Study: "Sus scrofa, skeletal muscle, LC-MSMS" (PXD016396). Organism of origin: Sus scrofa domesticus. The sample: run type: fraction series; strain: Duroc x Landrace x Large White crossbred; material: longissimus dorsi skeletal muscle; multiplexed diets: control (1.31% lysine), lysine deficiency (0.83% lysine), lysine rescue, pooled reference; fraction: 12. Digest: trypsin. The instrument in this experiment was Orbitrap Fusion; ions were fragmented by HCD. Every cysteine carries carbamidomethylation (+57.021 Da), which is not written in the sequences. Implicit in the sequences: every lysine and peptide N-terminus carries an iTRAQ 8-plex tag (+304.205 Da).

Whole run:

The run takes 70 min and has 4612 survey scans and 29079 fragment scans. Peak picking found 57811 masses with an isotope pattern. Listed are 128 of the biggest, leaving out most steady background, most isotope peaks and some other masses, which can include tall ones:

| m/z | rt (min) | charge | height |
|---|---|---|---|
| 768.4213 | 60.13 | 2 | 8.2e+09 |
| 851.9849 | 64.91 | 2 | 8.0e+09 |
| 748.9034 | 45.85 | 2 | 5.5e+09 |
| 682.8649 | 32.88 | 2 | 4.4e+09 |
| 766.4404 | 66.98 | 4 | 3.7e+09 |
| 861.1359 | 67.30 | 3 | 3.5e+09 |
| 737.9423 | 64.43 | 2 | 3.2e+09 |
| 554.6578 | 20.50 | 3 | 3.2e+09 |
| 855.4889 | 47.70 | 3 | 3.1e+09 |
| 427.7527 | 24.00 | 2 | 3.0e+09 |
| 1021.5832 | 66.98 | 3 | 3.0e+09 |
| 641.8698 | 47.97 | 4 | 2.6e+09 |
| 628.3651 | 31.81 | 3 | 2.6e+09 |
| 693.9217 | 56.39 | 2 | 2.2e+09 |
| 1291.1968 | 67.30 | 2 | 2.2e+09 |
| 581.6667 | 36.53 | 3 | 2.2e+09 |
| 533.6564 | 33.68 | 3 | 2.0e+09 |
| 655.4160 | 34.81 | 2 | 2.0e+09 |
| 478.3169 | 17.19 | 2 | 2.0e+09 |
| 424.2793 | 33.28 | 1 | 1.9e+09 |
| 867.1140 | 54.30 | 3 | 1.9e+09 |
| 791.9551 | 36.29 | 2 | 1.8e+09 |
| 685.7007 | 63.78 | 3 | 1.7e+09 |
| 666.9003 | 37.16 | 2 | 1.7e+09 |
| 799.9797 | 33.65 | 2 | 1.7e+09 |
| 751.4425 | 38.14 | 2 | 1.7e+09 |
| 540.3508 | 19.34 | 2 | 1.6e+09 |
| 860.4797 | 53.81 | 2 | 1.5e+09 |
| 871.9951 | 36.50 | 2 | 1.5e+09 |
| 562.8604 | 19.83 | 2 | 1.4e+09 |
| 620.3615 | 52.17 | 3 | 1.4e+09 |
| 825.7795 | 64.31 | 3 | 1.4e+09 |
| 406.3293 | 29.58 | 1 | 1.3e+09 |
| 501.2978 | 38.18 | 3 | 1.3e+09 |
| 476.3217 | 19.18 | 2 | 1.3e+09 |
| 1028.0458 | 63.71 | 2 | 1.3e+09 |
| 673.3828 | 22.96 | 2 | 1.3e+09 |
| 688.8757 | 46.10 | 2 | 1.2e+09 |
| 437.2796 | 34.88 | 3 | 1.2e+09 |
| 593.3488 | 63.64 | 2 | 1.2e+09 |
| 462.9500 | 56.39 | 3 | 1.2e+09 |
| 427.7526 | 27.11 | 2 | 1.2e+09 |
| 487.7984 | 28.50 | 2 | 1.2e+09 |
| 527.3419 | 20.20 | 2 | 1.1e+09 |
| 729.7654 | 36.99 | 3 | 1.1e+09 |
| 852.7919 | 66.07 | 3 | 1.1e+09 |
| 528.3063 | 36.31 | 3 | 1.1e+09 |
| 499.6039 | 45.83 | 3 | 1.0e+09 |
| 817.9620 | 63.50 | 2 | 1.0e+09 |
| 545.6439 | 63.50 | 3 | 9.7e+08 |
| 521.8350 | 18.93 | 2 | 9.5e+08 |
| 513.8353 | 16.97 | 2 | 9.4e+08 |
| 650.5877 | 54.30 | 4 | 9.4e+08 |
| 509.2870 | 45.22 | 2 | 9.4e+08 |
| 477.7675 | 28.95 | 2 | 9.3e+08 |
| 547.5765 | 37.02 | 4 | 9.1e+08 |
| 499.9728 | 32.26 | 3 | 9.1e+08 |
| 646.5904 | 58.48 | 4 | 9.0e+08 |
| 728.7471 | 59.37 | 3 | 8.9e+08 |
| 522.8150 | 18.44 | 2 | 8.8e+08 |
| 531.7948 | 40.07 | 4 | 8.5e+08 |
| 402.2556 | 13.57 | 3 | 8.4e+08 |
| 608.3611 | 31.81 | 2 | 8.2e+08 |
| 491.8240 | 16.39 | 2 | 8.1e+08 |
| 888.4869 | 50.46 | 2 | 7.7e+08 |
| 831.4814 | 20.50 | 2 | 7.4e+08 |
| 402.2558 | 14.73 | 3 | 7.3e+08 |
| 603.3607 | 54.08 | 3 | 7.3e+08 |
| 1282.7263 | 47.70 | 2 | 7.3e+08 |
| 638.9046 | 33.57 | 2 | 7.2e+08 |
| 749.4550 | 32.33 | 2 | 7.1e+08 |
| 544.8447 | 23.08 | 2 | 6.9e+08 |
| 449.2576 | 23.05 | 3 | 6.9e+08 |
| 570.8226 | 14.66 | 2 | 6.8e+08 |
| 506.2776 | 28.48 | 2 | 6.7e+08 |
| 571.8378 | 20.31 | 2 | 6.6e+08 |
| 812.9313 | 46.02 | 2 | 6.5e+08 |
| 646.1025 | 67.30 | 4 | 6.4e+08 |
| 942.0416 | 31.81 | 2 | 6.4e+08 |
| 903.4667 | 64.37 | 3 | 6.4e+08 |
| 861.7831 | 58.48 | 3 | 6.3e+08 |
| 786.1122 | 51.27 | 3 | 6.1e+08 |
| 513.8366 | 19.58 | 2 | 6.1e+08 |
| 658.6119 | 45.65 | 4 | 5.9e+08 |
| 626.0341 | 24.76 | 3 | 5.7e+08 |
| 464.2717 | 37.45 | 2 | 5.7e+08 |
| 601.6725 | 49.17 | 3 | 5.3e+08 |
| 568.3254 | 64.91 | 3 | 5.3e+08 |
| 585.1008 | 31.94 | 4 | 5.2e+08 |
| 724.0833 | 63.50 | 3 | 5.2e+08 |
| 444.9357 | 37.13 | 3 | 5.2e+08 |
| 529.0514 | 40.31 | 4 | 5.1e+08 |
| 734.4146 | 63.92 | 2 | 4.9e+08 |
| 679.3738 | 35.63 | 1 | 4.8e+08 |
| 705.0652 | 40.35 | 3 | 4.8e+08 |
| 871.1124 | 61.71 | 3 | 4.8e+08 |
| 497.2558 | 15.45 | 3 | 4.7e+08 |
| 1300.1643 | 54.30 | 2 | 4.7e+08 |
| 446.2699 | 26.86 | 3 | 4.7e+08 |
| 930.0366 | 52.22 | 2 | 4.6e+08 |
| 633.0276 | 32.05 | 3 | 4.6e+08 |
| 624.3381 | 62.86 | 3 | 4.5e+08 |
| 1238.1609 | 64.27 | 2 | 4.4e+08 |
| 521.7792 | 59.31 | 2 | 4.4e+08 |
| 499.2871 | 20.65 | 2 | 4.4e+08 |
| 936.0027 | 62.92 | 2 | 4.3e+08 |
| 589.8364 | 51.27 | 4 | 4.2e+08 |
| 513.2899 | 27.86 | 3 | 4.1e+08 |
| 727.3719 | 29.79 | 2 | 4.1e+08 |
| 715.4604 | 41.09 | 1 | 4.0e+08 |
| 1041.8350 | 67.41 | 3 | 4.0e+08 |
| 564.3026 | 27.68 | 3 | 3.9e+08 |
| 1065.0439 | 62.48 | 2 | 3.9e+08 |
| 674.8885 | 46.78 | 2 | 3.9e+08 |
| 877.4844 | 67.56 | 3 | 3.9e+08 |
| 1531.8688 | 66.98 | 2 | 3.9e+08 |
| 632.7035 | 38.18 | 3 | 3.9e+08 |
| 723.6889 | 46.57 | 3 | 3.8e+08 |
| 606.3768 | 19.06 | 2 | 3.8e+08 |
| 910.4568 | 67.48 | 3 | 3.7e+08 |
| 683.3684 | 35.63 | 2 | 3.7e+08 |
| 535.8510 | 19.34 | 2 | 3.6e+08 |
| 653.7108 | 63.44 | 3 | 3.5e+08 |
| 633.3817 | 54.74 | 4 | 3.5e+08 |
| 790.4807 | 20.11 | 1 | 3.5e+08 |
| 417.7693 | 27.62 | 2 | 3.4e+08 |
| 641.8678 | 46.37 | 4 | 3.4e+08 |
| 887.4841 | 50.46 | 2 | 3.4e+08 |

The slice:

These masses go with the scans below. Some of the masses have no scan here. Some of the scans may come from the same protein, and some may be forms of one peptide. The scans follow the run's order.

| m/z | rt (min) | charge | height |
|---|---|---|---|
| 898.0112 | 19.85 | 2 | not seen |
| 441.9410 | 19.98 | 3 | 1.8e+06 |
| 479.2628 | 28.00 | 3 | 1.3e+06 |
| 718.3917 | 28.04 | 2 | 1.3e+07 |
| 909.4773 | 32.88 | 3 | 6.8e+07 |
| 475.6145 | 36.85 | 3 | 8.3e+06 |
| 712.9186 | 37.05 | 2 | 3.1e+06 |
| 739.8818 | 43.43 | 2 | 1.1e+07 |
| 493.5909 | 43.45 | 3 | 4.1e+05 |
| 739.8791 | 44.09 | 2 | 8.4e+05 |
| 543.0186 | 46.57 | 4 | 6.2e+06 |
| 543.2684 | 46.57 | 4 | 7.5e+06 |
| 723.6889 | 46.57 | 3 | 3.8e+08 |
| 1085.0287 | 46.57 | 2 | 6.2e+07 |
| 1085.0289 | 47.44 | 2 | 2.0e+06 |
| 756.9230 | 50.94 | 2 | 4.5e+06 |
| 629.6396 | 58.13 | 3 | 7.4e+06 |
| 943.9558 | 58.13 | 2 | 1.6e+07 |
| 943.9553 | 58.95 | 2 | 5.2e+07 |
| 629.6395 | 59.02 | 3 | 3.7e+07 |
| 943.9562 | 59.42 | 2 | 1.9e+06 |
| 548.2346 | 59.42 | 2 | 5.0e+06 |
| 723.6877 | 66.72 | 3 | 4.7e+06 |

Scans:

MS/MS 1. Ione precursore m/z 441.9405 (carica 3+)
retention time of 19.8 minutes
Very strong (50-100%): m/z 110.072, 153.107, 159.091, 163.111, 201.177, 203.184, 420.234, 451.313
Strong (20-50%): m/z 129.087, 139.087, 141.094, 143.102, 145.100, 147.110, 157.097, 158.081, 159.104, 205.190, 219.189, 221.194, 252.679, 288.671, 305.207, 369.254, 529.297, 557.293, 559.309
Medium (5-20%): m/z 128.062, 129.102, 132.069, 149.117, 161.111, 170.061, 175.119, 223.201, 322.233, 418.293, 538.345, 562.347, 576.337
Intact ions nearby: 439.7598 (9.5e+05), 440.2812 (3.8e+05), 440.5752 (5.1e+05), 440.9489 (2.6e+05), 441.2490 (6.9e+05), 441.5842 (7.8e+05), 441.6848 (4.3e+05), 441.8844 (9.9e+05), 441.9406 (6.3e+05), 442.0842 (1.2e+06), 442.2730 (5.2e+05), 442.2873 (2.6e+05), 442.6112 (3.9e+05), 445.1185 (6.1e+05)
Shortlist:
* VGDLSPK (low, 50%)
* DVGPLSK (very low, 10%)
* other (low, 40%)
The fragments do not clearly separate these candidates.
Source protein: SEC14 like lipid binding 2 (SEC14L2, A0A4X1VC47), if the peptide is right
Identified fragments (best match): 451.313 -> y1, 576.337 -> b3

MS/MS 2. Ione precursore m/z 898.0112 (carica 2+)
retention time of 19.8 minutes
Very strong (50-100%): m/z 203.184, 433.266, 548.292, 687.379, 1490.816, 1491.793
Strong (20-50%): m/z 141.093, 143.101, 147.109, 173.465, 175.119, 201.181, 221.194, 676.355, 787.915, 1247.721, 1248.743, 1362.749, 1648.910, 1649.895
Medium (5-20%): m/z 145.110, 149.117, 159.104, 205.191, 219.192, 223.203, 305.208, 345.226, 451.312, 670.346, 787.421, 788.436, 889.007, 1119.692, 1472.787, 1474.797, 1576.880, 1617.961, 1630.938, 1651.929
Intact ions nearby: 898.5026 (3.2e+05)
Shortlist:
* QDQKPGTSGLR (high, 99%)
Source protein: Phosphoglucomutase-1 (A0A480K2R3)
Identified fragments: 175.119 -> y1, 345.226 -> y3, 433.266 -> b1, 548.292 -> b2, 670.346 -> y7-NH3, 676.355 -> b3, 687.379 -> y7, 889.007 -> parent-H2O++, 1119.692 -> y8, 1247.721 -> y9, 1362.749 -> y10, 1490.816 -> b9-NH3

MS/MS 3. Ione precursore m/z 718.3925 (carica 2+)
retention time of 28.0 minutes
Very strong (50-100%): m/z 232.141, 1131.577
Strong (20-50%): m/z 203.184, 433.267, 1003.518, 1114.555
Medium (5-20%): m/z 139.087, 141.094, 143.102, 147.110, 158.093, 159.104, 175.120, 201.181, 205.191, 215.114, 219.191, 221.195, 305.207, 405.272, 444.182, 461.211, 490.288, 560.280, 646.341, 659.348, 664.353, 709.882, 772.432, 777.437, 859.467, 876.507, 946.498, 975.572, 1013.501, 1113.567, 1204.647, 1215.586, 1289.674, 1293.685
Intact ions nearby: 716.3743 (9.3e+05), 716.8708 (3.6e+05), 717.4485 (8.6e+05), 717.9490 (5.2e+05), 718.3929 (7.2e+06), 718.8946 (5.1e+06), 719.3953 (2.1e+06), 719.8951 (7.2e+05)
Shortlist:
* QGSSLVVGGDGR (high, 99%)
Source protein: a variant or close relative of Phosphoglucomutase-1 (A0A480K2R3)
Identified fragments: 158.093 -> y1-NH3, 175.120 -> y1, 215.114 -> y2-NH3, 232.141 -> y2, 405.272 -> a1, 433.267 -> b1, 444.182 -> y5-NH3, 461.211 -> y5, 490.288 -> b2, 560.280 -> y6, 646.341 -> b4-H2O, 659.348 -> y7, 664.353 -> b4, 709.882 -> parent-NH3++, 772.432 -> y8, 777.437 -> b5, 859.467 -> y9, 876.507 -> b6, 946.498 -> y10, 975.572 -> b7, 1003.518 -> y11, 1204.647 -> b10

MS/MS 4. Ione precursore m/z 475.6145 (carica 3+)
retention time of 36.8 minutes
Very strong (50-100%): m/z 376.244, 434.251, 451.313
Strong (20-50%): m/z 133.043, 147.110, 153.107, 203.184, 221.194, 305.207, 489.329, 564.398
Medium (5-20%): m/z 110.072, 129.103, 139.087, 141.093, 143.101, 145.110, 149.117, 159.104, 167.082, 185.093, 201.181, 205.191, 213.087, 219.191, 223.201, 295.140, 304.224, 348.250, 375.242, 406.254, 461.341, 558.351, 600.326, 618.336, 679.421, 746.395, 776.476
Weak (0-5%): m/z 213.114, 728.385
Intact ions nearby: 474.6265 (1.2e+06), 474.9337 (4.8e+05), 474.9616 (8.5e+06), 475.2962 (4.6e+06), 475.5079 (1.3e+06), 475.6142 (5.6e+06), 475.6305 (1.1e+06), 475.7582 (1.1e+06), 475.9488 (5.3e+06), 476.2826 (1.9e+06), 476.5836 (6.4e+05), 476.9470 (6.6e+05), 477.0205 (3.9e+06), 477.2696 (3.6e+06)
Shortlist:
* AICPDLK (high, 99%)
Source protein: Phosphoglucomutase-1 (A0A480K2R3)
Identified fragments: 133.043 -> immonium C(cam), 305.207 -> tag ion, 348.250 -> a1, 376.244 -> b1, 451.313 -> y1, 461.341 -> a2, 489.329 -> b2, 564.398 -> y2, 679.421 -> y3, 776.476 -> y4

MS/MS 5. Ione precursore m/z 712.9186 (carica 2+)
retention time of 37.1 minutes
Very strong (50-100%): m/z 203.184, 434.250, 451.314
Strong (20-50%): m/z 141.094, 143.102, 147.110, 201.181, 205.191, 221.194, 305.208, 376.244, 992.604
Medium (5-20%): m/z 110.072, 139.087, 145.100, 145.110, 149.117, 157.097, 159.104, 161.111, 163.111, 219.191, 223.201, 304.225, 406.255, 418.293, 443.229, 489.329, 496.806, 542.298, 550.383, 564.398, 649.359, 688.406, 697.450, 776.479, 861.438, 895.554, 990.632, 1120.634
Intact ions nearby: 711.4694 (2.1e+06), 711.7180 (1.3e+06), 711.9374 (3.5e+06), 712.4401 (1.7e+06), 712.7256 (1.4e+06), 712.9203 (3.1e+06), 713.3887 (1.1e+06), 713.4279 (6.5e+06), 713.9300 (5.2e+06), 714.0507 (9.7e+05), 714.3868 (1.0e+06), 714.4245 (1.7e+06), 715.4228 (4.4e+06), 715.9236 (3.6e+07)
Same neutral mass as scan 4, at another charge and at about the same time. Recurring here: that scan's b1, b2, y1, y2 and y4.
Shortlist:
* AICPDLK (high, 98%)
Source protein: Phosphoglucomutase-1 (A0A480K2R3)
Identified fragments: 305.208 -> tag ion, 376.244 -> b1, 451.314 -> y1, 489.329 -> b2, 564.398 -> y2, 649.359 -> b3, 776.479 -> y4, 861.438 -> b5

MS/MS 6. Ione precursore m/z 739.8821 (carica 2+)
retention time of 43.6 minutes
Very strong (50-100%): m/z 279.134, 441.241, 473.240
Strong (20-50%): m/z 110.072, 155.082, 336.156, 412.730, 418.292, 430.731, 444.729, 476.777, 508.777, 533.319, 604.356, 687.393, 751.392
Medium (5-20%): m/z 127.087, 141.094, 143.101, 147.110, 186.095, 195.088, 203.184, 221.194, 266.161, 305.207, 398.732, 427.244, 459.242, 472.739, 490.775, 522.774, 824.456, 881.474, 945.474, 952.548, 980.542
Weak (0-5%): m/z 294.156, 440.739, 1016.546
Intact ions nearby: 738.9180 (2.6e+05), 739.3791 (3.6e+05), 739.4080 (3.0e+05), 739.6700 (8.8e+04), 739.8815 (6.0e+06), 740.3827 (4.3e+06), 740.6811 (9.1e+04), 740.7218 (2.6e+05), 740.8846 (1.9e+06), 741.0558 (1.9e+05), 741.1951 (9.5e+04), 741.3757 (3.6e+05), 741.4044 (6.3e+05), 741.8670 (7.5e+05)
Shortlist:
* IDAM(ox)HGVVGPY (high, 99%)
Source protein: Phosphoglucomutase-1 (A0A480K2R3)
Identified fragments: 110.072 -> immonium H, 127.087 -> internal-GP-CO, 155.082 -> internal-GP, 195.088 -> internal-HG, 279.134 -> y2, 294.156 -> internal-HGV, 336.156 -> y3, 418.292 -> b1, 444.729 -> b5++, 473.240 -> b6++, 522.774 -> b7++, 533.319 -> b2, 604.356 -> b3, 687.393 -> b4-CH4SO, 751.392 -> b4, 824.456 -> b5-CH4SO, 881.474 -> b6-CH4SO, 945.474 -> b6, 980.542 -> b7-CH4SO

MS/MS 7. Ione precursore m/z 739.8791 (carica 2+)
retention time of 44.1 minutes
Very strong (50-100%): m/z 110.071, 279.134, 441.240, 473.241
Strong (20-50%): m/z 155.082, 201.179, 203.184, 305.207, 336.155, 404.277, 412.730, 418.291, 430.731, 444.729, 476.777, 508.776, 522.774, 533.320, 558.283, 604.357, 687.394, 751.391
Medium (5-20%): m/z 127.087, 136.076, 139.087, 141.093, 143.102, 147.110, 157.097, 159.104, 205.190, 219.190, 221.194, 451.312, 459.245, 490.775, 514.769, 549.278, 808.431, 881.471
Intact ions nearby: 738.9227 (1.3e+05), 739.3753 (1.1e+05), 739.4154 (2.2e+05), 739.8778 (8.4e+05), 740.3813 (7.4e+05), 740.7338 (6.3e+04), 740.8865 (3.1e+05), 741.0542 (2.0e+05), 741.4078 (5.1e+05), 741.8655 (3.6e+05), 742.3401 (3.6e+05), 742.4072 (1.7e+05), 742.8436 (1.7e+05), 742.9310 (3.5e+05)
The same precursor as scan 6 and at about the same time. The peaks in common include scan 6's b2, b3, b4, b5++, b6++, b7++, y2 and y3.
Shortlist:
* IDAM(ox)HGVVGPY (high, 99%)
Source protein: Phosphoglucomutase-1 (A0A480K2R3)
Identified fragments: 110.071 -> immonium H, 127.087 -> internal-GP-CO, 136.076 -> immonium Y, 155.082 -> internal-GP, 157.097 -> internal-GV, 279.134 -> y2, 336.155 -> y3, 418.291 -> b1, 444.729 -> b5++, 473.241 -> b6++, 522.774 -> b7++, 533.320 -> b2, 604.357 -> b3, 687.394 -> b4-CH4SO, 751.391 -> b4, 881.471 -> b6-CH4SO

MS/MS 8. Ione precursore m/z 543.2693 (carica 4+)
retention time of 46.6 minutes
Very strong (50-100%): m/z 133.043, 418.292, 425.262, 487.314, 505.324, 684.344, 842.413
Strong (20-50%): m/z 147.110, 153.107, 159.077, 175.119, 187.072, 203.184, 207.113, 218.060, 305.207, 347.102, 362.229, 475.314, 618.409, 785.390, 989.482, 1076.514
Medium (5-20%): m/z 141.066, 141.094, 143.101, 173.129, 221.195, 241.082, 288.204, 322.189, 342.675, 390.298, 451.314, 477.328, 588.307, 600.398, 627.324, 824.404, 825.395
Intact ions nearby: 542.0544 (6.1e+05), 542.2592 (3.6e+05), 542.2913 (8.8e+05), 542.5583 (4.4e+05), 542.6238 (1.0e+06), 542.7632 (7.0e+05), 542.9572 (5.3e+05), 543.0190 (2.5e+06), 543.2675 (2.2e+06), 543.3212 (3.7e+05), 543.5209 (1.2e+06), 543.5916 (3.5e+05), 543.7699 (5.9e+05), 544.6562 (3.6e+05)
Shortlist:
* LSLCGEESFGTGSDHIR with an M+1 precursor (high, 99%)
Source protein: Phosphoglucomutase-1 (A0A480K2R3)
Identified fragments: 133.043 -> immonium C(cam), 141.066 -> internal-GT-H2O, 159.077 -> internal-GT, 175.119 -> y1, 187.072 -> internal-GE, 218.060 -> internal-CG, 288.204 -> y2, 342.675 -> y6++, 347.102 -> internal-CGE, 390.298 -> a1, 425.262 -> y3, 487.314 -> b2-H2O, 505.324 -> b2, 600.398 -> b3-H2O, 618.409 -> b3, 627.324 -> y5, 684.344 -> y6, 785.390 -> y7, 824.404 -> y8-H2O, 842.413 -> y8, 989.482 -> y9, 1076.514 -> y10

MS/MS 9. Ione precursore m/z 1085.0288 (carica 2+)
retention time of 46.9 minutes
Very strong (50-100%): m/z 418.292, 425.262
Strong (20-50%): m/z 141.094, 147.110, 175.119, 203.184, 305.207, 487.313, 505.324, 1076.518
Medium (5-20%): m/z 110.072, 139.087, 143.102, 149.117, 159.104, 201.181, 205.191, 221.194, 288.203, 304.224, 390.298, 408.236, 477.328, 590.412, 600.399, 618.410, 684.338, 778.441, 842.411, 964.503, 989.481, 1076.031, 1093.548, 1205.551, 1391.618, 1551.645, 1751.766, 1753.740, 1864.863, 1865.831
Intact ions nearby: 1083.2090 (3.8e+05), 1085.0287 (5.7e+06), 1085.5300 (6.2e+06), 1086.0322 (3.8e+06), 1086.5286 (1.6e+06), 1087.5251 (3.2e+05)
Shortlist:
* LSLCGEESFGTGSDHIR (high, 99%)
Source protein: Phosphoglucomutase-1 (A0A480K2R3)
Identified fragments: 110.072 -> immonium H, 175.119 -> y1, 288.203 -> y2, 390.298 -> a1, 408.236 -> y3-NH3, 418.292 -> b1, 425.262 -> y3, 477.328 -> a2, 487.313 -> b2-H2O, 505.324 -> b2, 590.412 -> a3, 600.399 -> b3-H2O, 618.410 -> b3, 684.338 -> y6, 778.441 -> b4, 842.411 -> y8, 964.503 -> b6, 989.481 -> y9, 1076.031 -> parent-H2O++, 1076.518 -> y10, 1093.548 -> b7, 1205.551 -> y11, 1391.618 -> y13, 1551.645 -> y14, 1751.766 -> y16

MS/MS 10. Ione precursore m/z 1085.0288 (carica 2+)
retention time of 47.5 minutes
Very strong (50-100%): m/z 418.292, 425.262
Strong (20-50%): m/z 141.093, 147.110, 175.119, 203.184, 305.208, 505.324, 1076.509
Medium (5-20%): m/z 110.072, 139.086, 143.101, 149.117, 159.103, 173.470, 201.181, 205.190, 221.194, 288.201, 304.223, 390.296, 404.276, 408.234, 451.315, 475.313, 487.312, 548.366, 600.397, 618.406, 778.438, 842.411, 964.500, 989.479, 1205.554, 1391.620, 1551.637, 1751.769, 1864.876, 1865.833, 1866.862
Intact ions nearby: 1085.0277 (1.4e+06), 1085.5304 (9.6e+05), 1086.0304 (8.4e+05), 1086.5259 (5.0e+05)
The same precursor as scan 9. Recurring here: scan 9's y3, y8, y9, y10, y11, y13, y14 and y16.
Shortlist:
* LSLCGEESFGTGSDHIR (high, 99%)
Source protein: Phosphoglucomutase-1 (A0A480K2R3)
Identified fragments: 110.072 -> immonium H, 175.119 -> y1, 288.201 -> y2, 390.296 -> a1, 408.234 -> y3-NH3, 418.292 -> b1, 425.262 -> y3, 487.312 -> b2-H2O, 505.324 -> b2, 600.397 -> b3-H2O, 618.406 -> b3, 778.438 -> b4, 842.411 -> y8, 964.500 -> b6, 989.479 -> y9, 1076.509 -> y10, 1205.554 -> y11, 1391.620 -> y13, 1551.637 -> y14, 1751.769 -> y16

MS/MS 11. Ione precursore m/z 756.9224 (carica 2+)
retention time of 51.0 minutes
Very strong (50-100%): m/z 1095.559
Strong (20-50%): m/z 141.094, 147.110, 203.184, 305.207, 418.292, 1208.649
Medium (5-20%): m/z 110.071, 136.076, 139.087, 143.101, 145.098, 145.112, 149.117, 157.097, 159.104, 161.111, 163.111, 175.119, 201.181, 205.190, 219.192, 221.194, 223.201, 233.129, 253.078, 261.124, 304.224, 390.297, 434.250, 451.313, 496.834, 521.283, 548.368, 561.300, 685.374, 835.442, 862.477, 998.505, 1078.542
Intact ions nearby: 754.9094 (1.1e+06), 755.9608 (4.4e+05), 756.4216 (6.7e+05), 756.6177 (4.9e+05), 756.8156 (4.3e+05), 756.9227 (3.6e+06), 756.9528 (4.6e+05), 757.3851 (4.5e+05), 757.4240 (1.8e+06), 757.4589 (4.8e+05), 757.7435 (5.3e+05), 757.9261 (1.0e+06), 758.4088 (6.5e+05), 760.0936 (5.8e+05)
Shortlist:
* IPYFQQTGVR (medium, 75%)
* other (very low, 25%)
Source protein: Phosphoglucomutase-1 (A0A480K2R3), if the peptide is right
Identified fragments: 136.076 -> immonium Y, 175.119 -> y1, 418.292 -> b1, 835.442 -> y7, 998.505 -> y8, 1078.542 -> y9-NH3, 1095.559 -> y9

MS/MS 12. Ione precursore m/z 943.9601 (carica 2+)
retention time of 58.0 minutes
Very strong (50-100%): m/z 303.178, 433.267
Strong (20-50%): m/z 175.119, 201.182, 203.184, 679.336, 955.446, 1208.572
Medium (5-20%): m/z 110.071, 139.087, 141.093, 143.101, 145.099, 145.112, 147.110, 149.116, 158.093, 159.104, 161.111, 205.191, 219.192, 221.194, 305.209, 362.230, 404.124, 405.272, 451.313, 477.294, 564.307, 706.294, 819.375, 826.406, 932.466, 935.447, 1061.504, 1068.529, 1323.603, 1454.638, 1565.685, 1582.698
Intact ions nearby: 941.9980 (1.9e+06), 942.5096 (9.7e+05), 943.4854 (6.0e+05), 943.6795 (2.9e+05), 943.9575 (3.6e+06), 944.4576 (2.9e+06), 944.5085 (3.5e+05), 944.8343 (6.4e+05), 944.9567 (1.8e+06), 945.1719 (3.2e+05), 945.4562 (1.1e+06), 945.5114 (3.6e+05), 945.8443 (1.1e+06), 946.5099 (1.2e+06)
Shortlist:
* QMDFELLCQN(deam)GAR (fairly high, 90%)
Source protein: Serotransferrin (TF, P09571)
Identified fragments: 158.093 -> y1-NH3, 175.119 -> y1, 303.178 -> y3, 404.124 -> internal-CQN(deam), 405.272 -> a1, 433.267 -> b1, 564.307 -> b2, 679.336 -> b3, 706.294 -> y6, 819.375 -> y7, 826.406 -> b4, 932.466 -> y8, 935.447 -> parent-NH3++, 955.446 -> b5, 1061.504 -> y9, 1068.529 -> b6, 1208.572 -> y10, 1323.603 -> y11, 1454.638 -> y12

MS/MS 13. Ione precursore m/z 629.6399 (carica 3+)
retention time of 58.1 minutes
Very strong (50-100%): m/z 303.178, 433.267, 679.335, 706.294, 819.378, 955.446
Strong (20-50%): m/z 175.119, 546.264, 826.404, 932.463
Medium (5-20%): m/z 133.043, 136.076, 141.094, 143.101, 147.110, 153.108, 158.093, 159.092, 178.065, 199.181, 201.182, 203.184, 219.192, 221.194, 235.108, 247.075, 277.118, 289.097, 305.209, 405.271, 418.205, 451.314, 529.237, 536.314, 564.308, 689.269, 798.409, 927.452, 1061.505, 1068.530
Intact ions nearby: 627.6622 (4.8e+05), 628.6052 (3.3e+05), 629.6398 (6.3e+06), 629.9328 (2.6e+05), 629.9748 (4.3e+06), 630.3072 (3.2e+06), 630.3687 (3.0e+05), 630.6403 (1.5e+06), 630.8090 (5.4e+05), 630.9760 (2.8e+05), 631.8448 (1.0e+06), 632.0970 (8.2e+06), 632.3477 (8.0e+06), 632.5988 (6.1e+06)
Same neutral mass as scan 12, at another charge and at about the same time. Shared peaks include that scan's b5, b6, y1, y3, y6, y7, y8 and y9.
Shortlist:
* QMDFELLCQN(deam)GAR (high, 99%)
Source protein: Serotransferrin (TF, P09571)
Identified fragments: 133.043 -> immonium C(cam), 158.093 -> y1-NH3, 175.119 -> y1, 247.075 -> internal-MD, 277.118 -> internal-FE, 289.097 -> internal-CQ, 303.178 -> y3, 418.205 -> y4, 433.267 -> b1, 529.237 -> y5-NH3, 536.314 -> a2, 546.264 -> y5, 564.308 -> b2, 679.335 -> b3, 689.269 -> y6-NH3, 706.294 -> y6, 798.409 -> a4, 819.378 -> y7, 826.404 -> b4, 927.452 -> a5, 932.463 -> y8, 955.446 -> b5, 1061.505 -> y9, 1068.530 -> b6

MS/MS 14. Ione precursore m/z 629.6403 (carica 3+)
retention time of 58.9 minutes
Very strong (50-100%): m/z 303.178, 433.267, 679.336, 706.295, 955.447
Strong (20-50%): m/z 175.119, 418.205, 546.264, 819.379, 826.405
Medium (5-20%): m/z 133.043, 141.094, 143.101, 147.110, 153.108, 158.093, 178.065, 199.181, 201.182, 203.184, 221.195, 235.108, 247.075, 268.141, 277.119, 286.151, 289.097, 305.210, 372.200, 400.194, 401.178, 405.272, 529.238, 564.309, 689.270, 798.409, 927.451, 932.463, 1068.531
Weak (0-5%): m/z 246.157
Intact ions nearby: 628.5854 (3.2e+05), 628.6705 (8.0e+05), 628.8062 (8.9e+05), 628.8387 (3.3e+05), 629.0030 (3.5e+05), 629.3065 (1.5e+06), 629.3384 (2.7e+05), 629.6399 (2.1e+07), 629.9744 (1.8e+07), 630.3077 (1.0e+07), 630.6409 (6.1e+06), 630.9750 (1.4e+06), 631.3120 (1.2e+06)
The same precursor as scan 13. Shared peaks include that scan's b6, y1, y3, y4, y5, y6, y7 and y8.
Shortlist:
* QMDFELLCQN(deam)GAR (high, 99%)
Source protein: Serotransferrin (TF, P09571)
Identified fragments: 133.043 -> immonium C(cam), 158.093 -> y1-NH3, 175.119 -> y1, 246.157 -> y2, 247.075 -> internal-MD, 277.119 -> internal-FE, 286.151 -> y3-NH3, 289.097 -> internal-CQ, 303.178 -> y3, 305.210 -> tag ion, 400.194 -> y4-H2O, 401.178 -> y4-NH3, 405.272 -> a1, 418.205 -> y4, 433.267 -> b1, 529.238 -> y5-NH3, 546.264 -> y5, 564.309 -> b2, 679.336 -> b3, 689.270 -> y6-NH3, 706.295 -> y6, 798.409 -> a4, 819.379 -> y7, 826.405 -> b4, 927.451 -> a5, 932.463 -> y8, 955.447 -> b5, 1068.531 -> b6

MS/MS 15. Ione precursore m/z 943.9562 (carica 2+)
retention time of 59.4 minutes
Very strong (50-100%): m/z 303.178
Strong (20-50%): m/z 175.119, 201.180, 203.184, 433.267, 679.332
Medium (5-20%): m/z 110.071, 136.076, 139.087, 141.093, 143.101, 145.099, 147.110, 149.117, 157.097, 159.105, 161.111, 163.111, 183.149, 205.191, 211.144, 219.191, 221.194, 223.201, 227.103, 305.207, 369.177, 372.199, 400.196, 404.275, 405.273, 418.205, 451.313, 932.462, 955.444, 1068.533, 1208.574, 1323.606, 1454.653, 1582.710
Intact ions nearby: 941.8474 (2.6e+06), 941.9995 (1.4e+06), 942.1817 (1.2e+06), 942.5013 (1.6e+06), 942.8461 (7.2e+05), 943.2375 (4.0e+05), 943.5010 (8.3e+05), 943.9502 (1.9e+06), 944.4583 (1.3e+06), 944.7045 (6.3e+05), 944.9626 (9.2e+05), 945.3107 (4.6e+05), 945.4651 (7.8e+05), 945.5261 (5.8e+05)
Same neutral mass as scan 13, in a different charge state. Shared peaks include scan 13's b1, b3, b5, b6, y1, y3, y4 and y8.
Shortlist:
* QMDFELLCQN(deam)GAR (high, 99%)
Source protein: Serotransferrin (TF, P09571)
Identified fragments: 175.119 -> y1, 303.178 -> y3, 400.196 -> y4-H2O, 405.273 -> a1, 418.205 -> y4, 433.267 -> b1, 679.332 -> b3, 932.462 -> y8, 955.444 -> b5, 1068.533 -> b6, 1208.574 -> y10, 1323.606 -> y11, 1454.653 -> y12

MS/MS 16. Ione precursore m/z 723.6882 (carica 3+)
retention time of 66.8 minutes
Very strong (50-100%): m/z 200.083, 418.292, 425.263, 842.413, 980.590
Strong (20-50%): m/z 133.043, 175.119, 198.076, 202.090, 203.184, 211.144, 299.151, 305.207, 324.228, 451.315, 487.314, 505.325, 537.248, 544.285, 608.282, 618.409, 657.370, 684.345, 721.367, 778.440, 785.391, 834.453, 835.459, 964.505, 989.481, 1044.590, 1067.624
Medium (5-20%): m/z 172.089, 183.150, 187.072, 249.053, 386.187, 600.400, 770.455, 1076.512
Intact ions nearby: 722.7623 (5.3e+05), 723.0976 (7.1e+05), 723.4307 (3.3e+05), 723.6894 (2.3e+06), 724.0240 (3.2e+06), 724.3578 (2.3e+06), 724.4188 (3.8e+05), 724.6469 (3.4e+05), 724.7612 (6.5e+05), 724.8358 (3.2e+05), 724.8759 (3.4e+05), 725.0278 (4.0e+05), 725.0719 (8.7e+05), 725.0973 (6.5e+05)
The same neutral mass as scan 9, at another charge, but 20 min later. Shared peaks include scan 9's b4, b6, y1, y3, y6, y8, y9 and y10.
Shortlist:
* LSLCGEESFGTGSDHIR (high, 99%)
Source protein: Phosphoglucomutase-1 (A0A480K2R3)
Identified fragments: 133.043 -> immonium C(cam), 175.119 -> y1, 418.292 -> b1, 425.263 -> y3, 487.314 -> b2-H2O, 505.325 -> b2, 600.400 -> b3-H2O, 618.409 -> b3, 684.345 -> y6, 778.440 -> b4, 785.391 -> y7, 835.459 -> b5, 842.413 -> y8, 964.505 -> b6, 989.481 -> y9, 1076.512 -> y10

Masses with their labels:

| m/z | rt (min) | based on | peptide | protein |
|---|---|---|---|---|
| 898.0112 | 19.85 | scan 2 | QDQKPGTSGLR | Phosphoglucomutase-1 (A0A480K2R3) |
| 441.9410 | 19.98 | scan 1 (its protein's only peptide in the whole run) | VGDLSPK (only a guess) | SEC14L2, if the peptide is right (rests on one peptide) |
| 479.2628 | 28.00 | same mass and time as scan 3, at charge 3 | QGSSLVVGGDGR | a variant or close relative of Phosphoglucomutase-1 (A0A480K2R3) |
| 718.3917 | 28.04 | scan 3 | QGSSLVVGGDGR | a variant or close relative of Phosphoglucomutase-1 (A0A480K2R3) |
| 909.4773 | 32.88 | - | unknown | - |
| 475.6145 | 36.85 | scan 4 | AICPDLK | Phosphoglucomutase-1 (A0A480K2R3) |
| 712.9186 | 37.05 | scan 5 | AICPDLK | Phosphoglucomutase-1 (A0A480K2R3) |
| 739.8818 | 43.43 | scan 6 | IDAM(ox)HGVVGPY | Phosphoglucomutase-1 (A0A480K2R3) |
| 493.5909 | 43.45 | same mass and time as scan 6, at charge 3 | IDAM(ox)HGVVGPY | Phosphoglucomutase-1 (A0A480K2R3) |
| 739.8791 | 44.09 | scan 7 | IDAM(ox)HGVVGPY | Phosphoglucomutase-1 (A0A480K2R3) |
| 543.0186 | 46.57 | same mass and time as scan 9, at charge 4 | LSLCGEESFGTGSDHIR | Phosphoglucomutase-1 (A0A480K2R3) |
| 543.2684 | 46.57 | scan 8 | LSLCGEESFGTGSDHIR with an M+1 precursor | Phosphoglucomutase-1 (A0A480K2R3) |
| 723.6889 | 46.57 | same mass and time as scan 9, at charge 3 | LSLCGEESFGTGSDHIR | Phosphoglucomutase-1 (A0A480K2R3) |
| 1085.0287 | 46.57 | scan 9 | LSLCGEESFGTGSDHIR | Phosphoglucomutase-1 (A0A480K2R3) |
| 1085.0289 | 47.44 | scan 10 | LSLCGEESFGTGSDHIR | Phosphoglucomutase-1 (A0A480K2R3) |
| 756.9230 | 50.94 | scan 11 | IPYFQQTGVR (uncertain) | Phosphoglucomutase-1 (A0A480K2R3), if the peptide is right |
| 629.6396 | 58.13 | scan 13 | QMDFELLCQN(deam)GAR | TF |
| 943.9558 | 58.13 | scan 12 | QMDFELLCQN(deam)GAR | TF |
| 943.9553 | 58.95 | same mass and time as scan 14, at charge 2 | QMDFELLCQN(deam)GAR | TF |
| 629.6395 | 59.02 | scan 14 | QMDFELLCQN(deam)GAR | TF |
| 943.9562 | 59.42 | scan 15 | QMDFELLCQN(deam)GAR | TF |
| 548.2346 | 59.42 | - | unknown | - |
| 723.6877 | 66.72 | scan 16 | LSLCGEESFGTGSDHIR | Phosphoglucomutase-1 (A0A480K2R3) |

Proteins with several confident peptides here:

- Scans 2, 3, 4, 5, 6, 7, 8, 9, 10 and 16: 5 peptides of Phosphoglucomutase-1 (A0A480K2R3) or of its close relatives. Scan 11 may belong here too.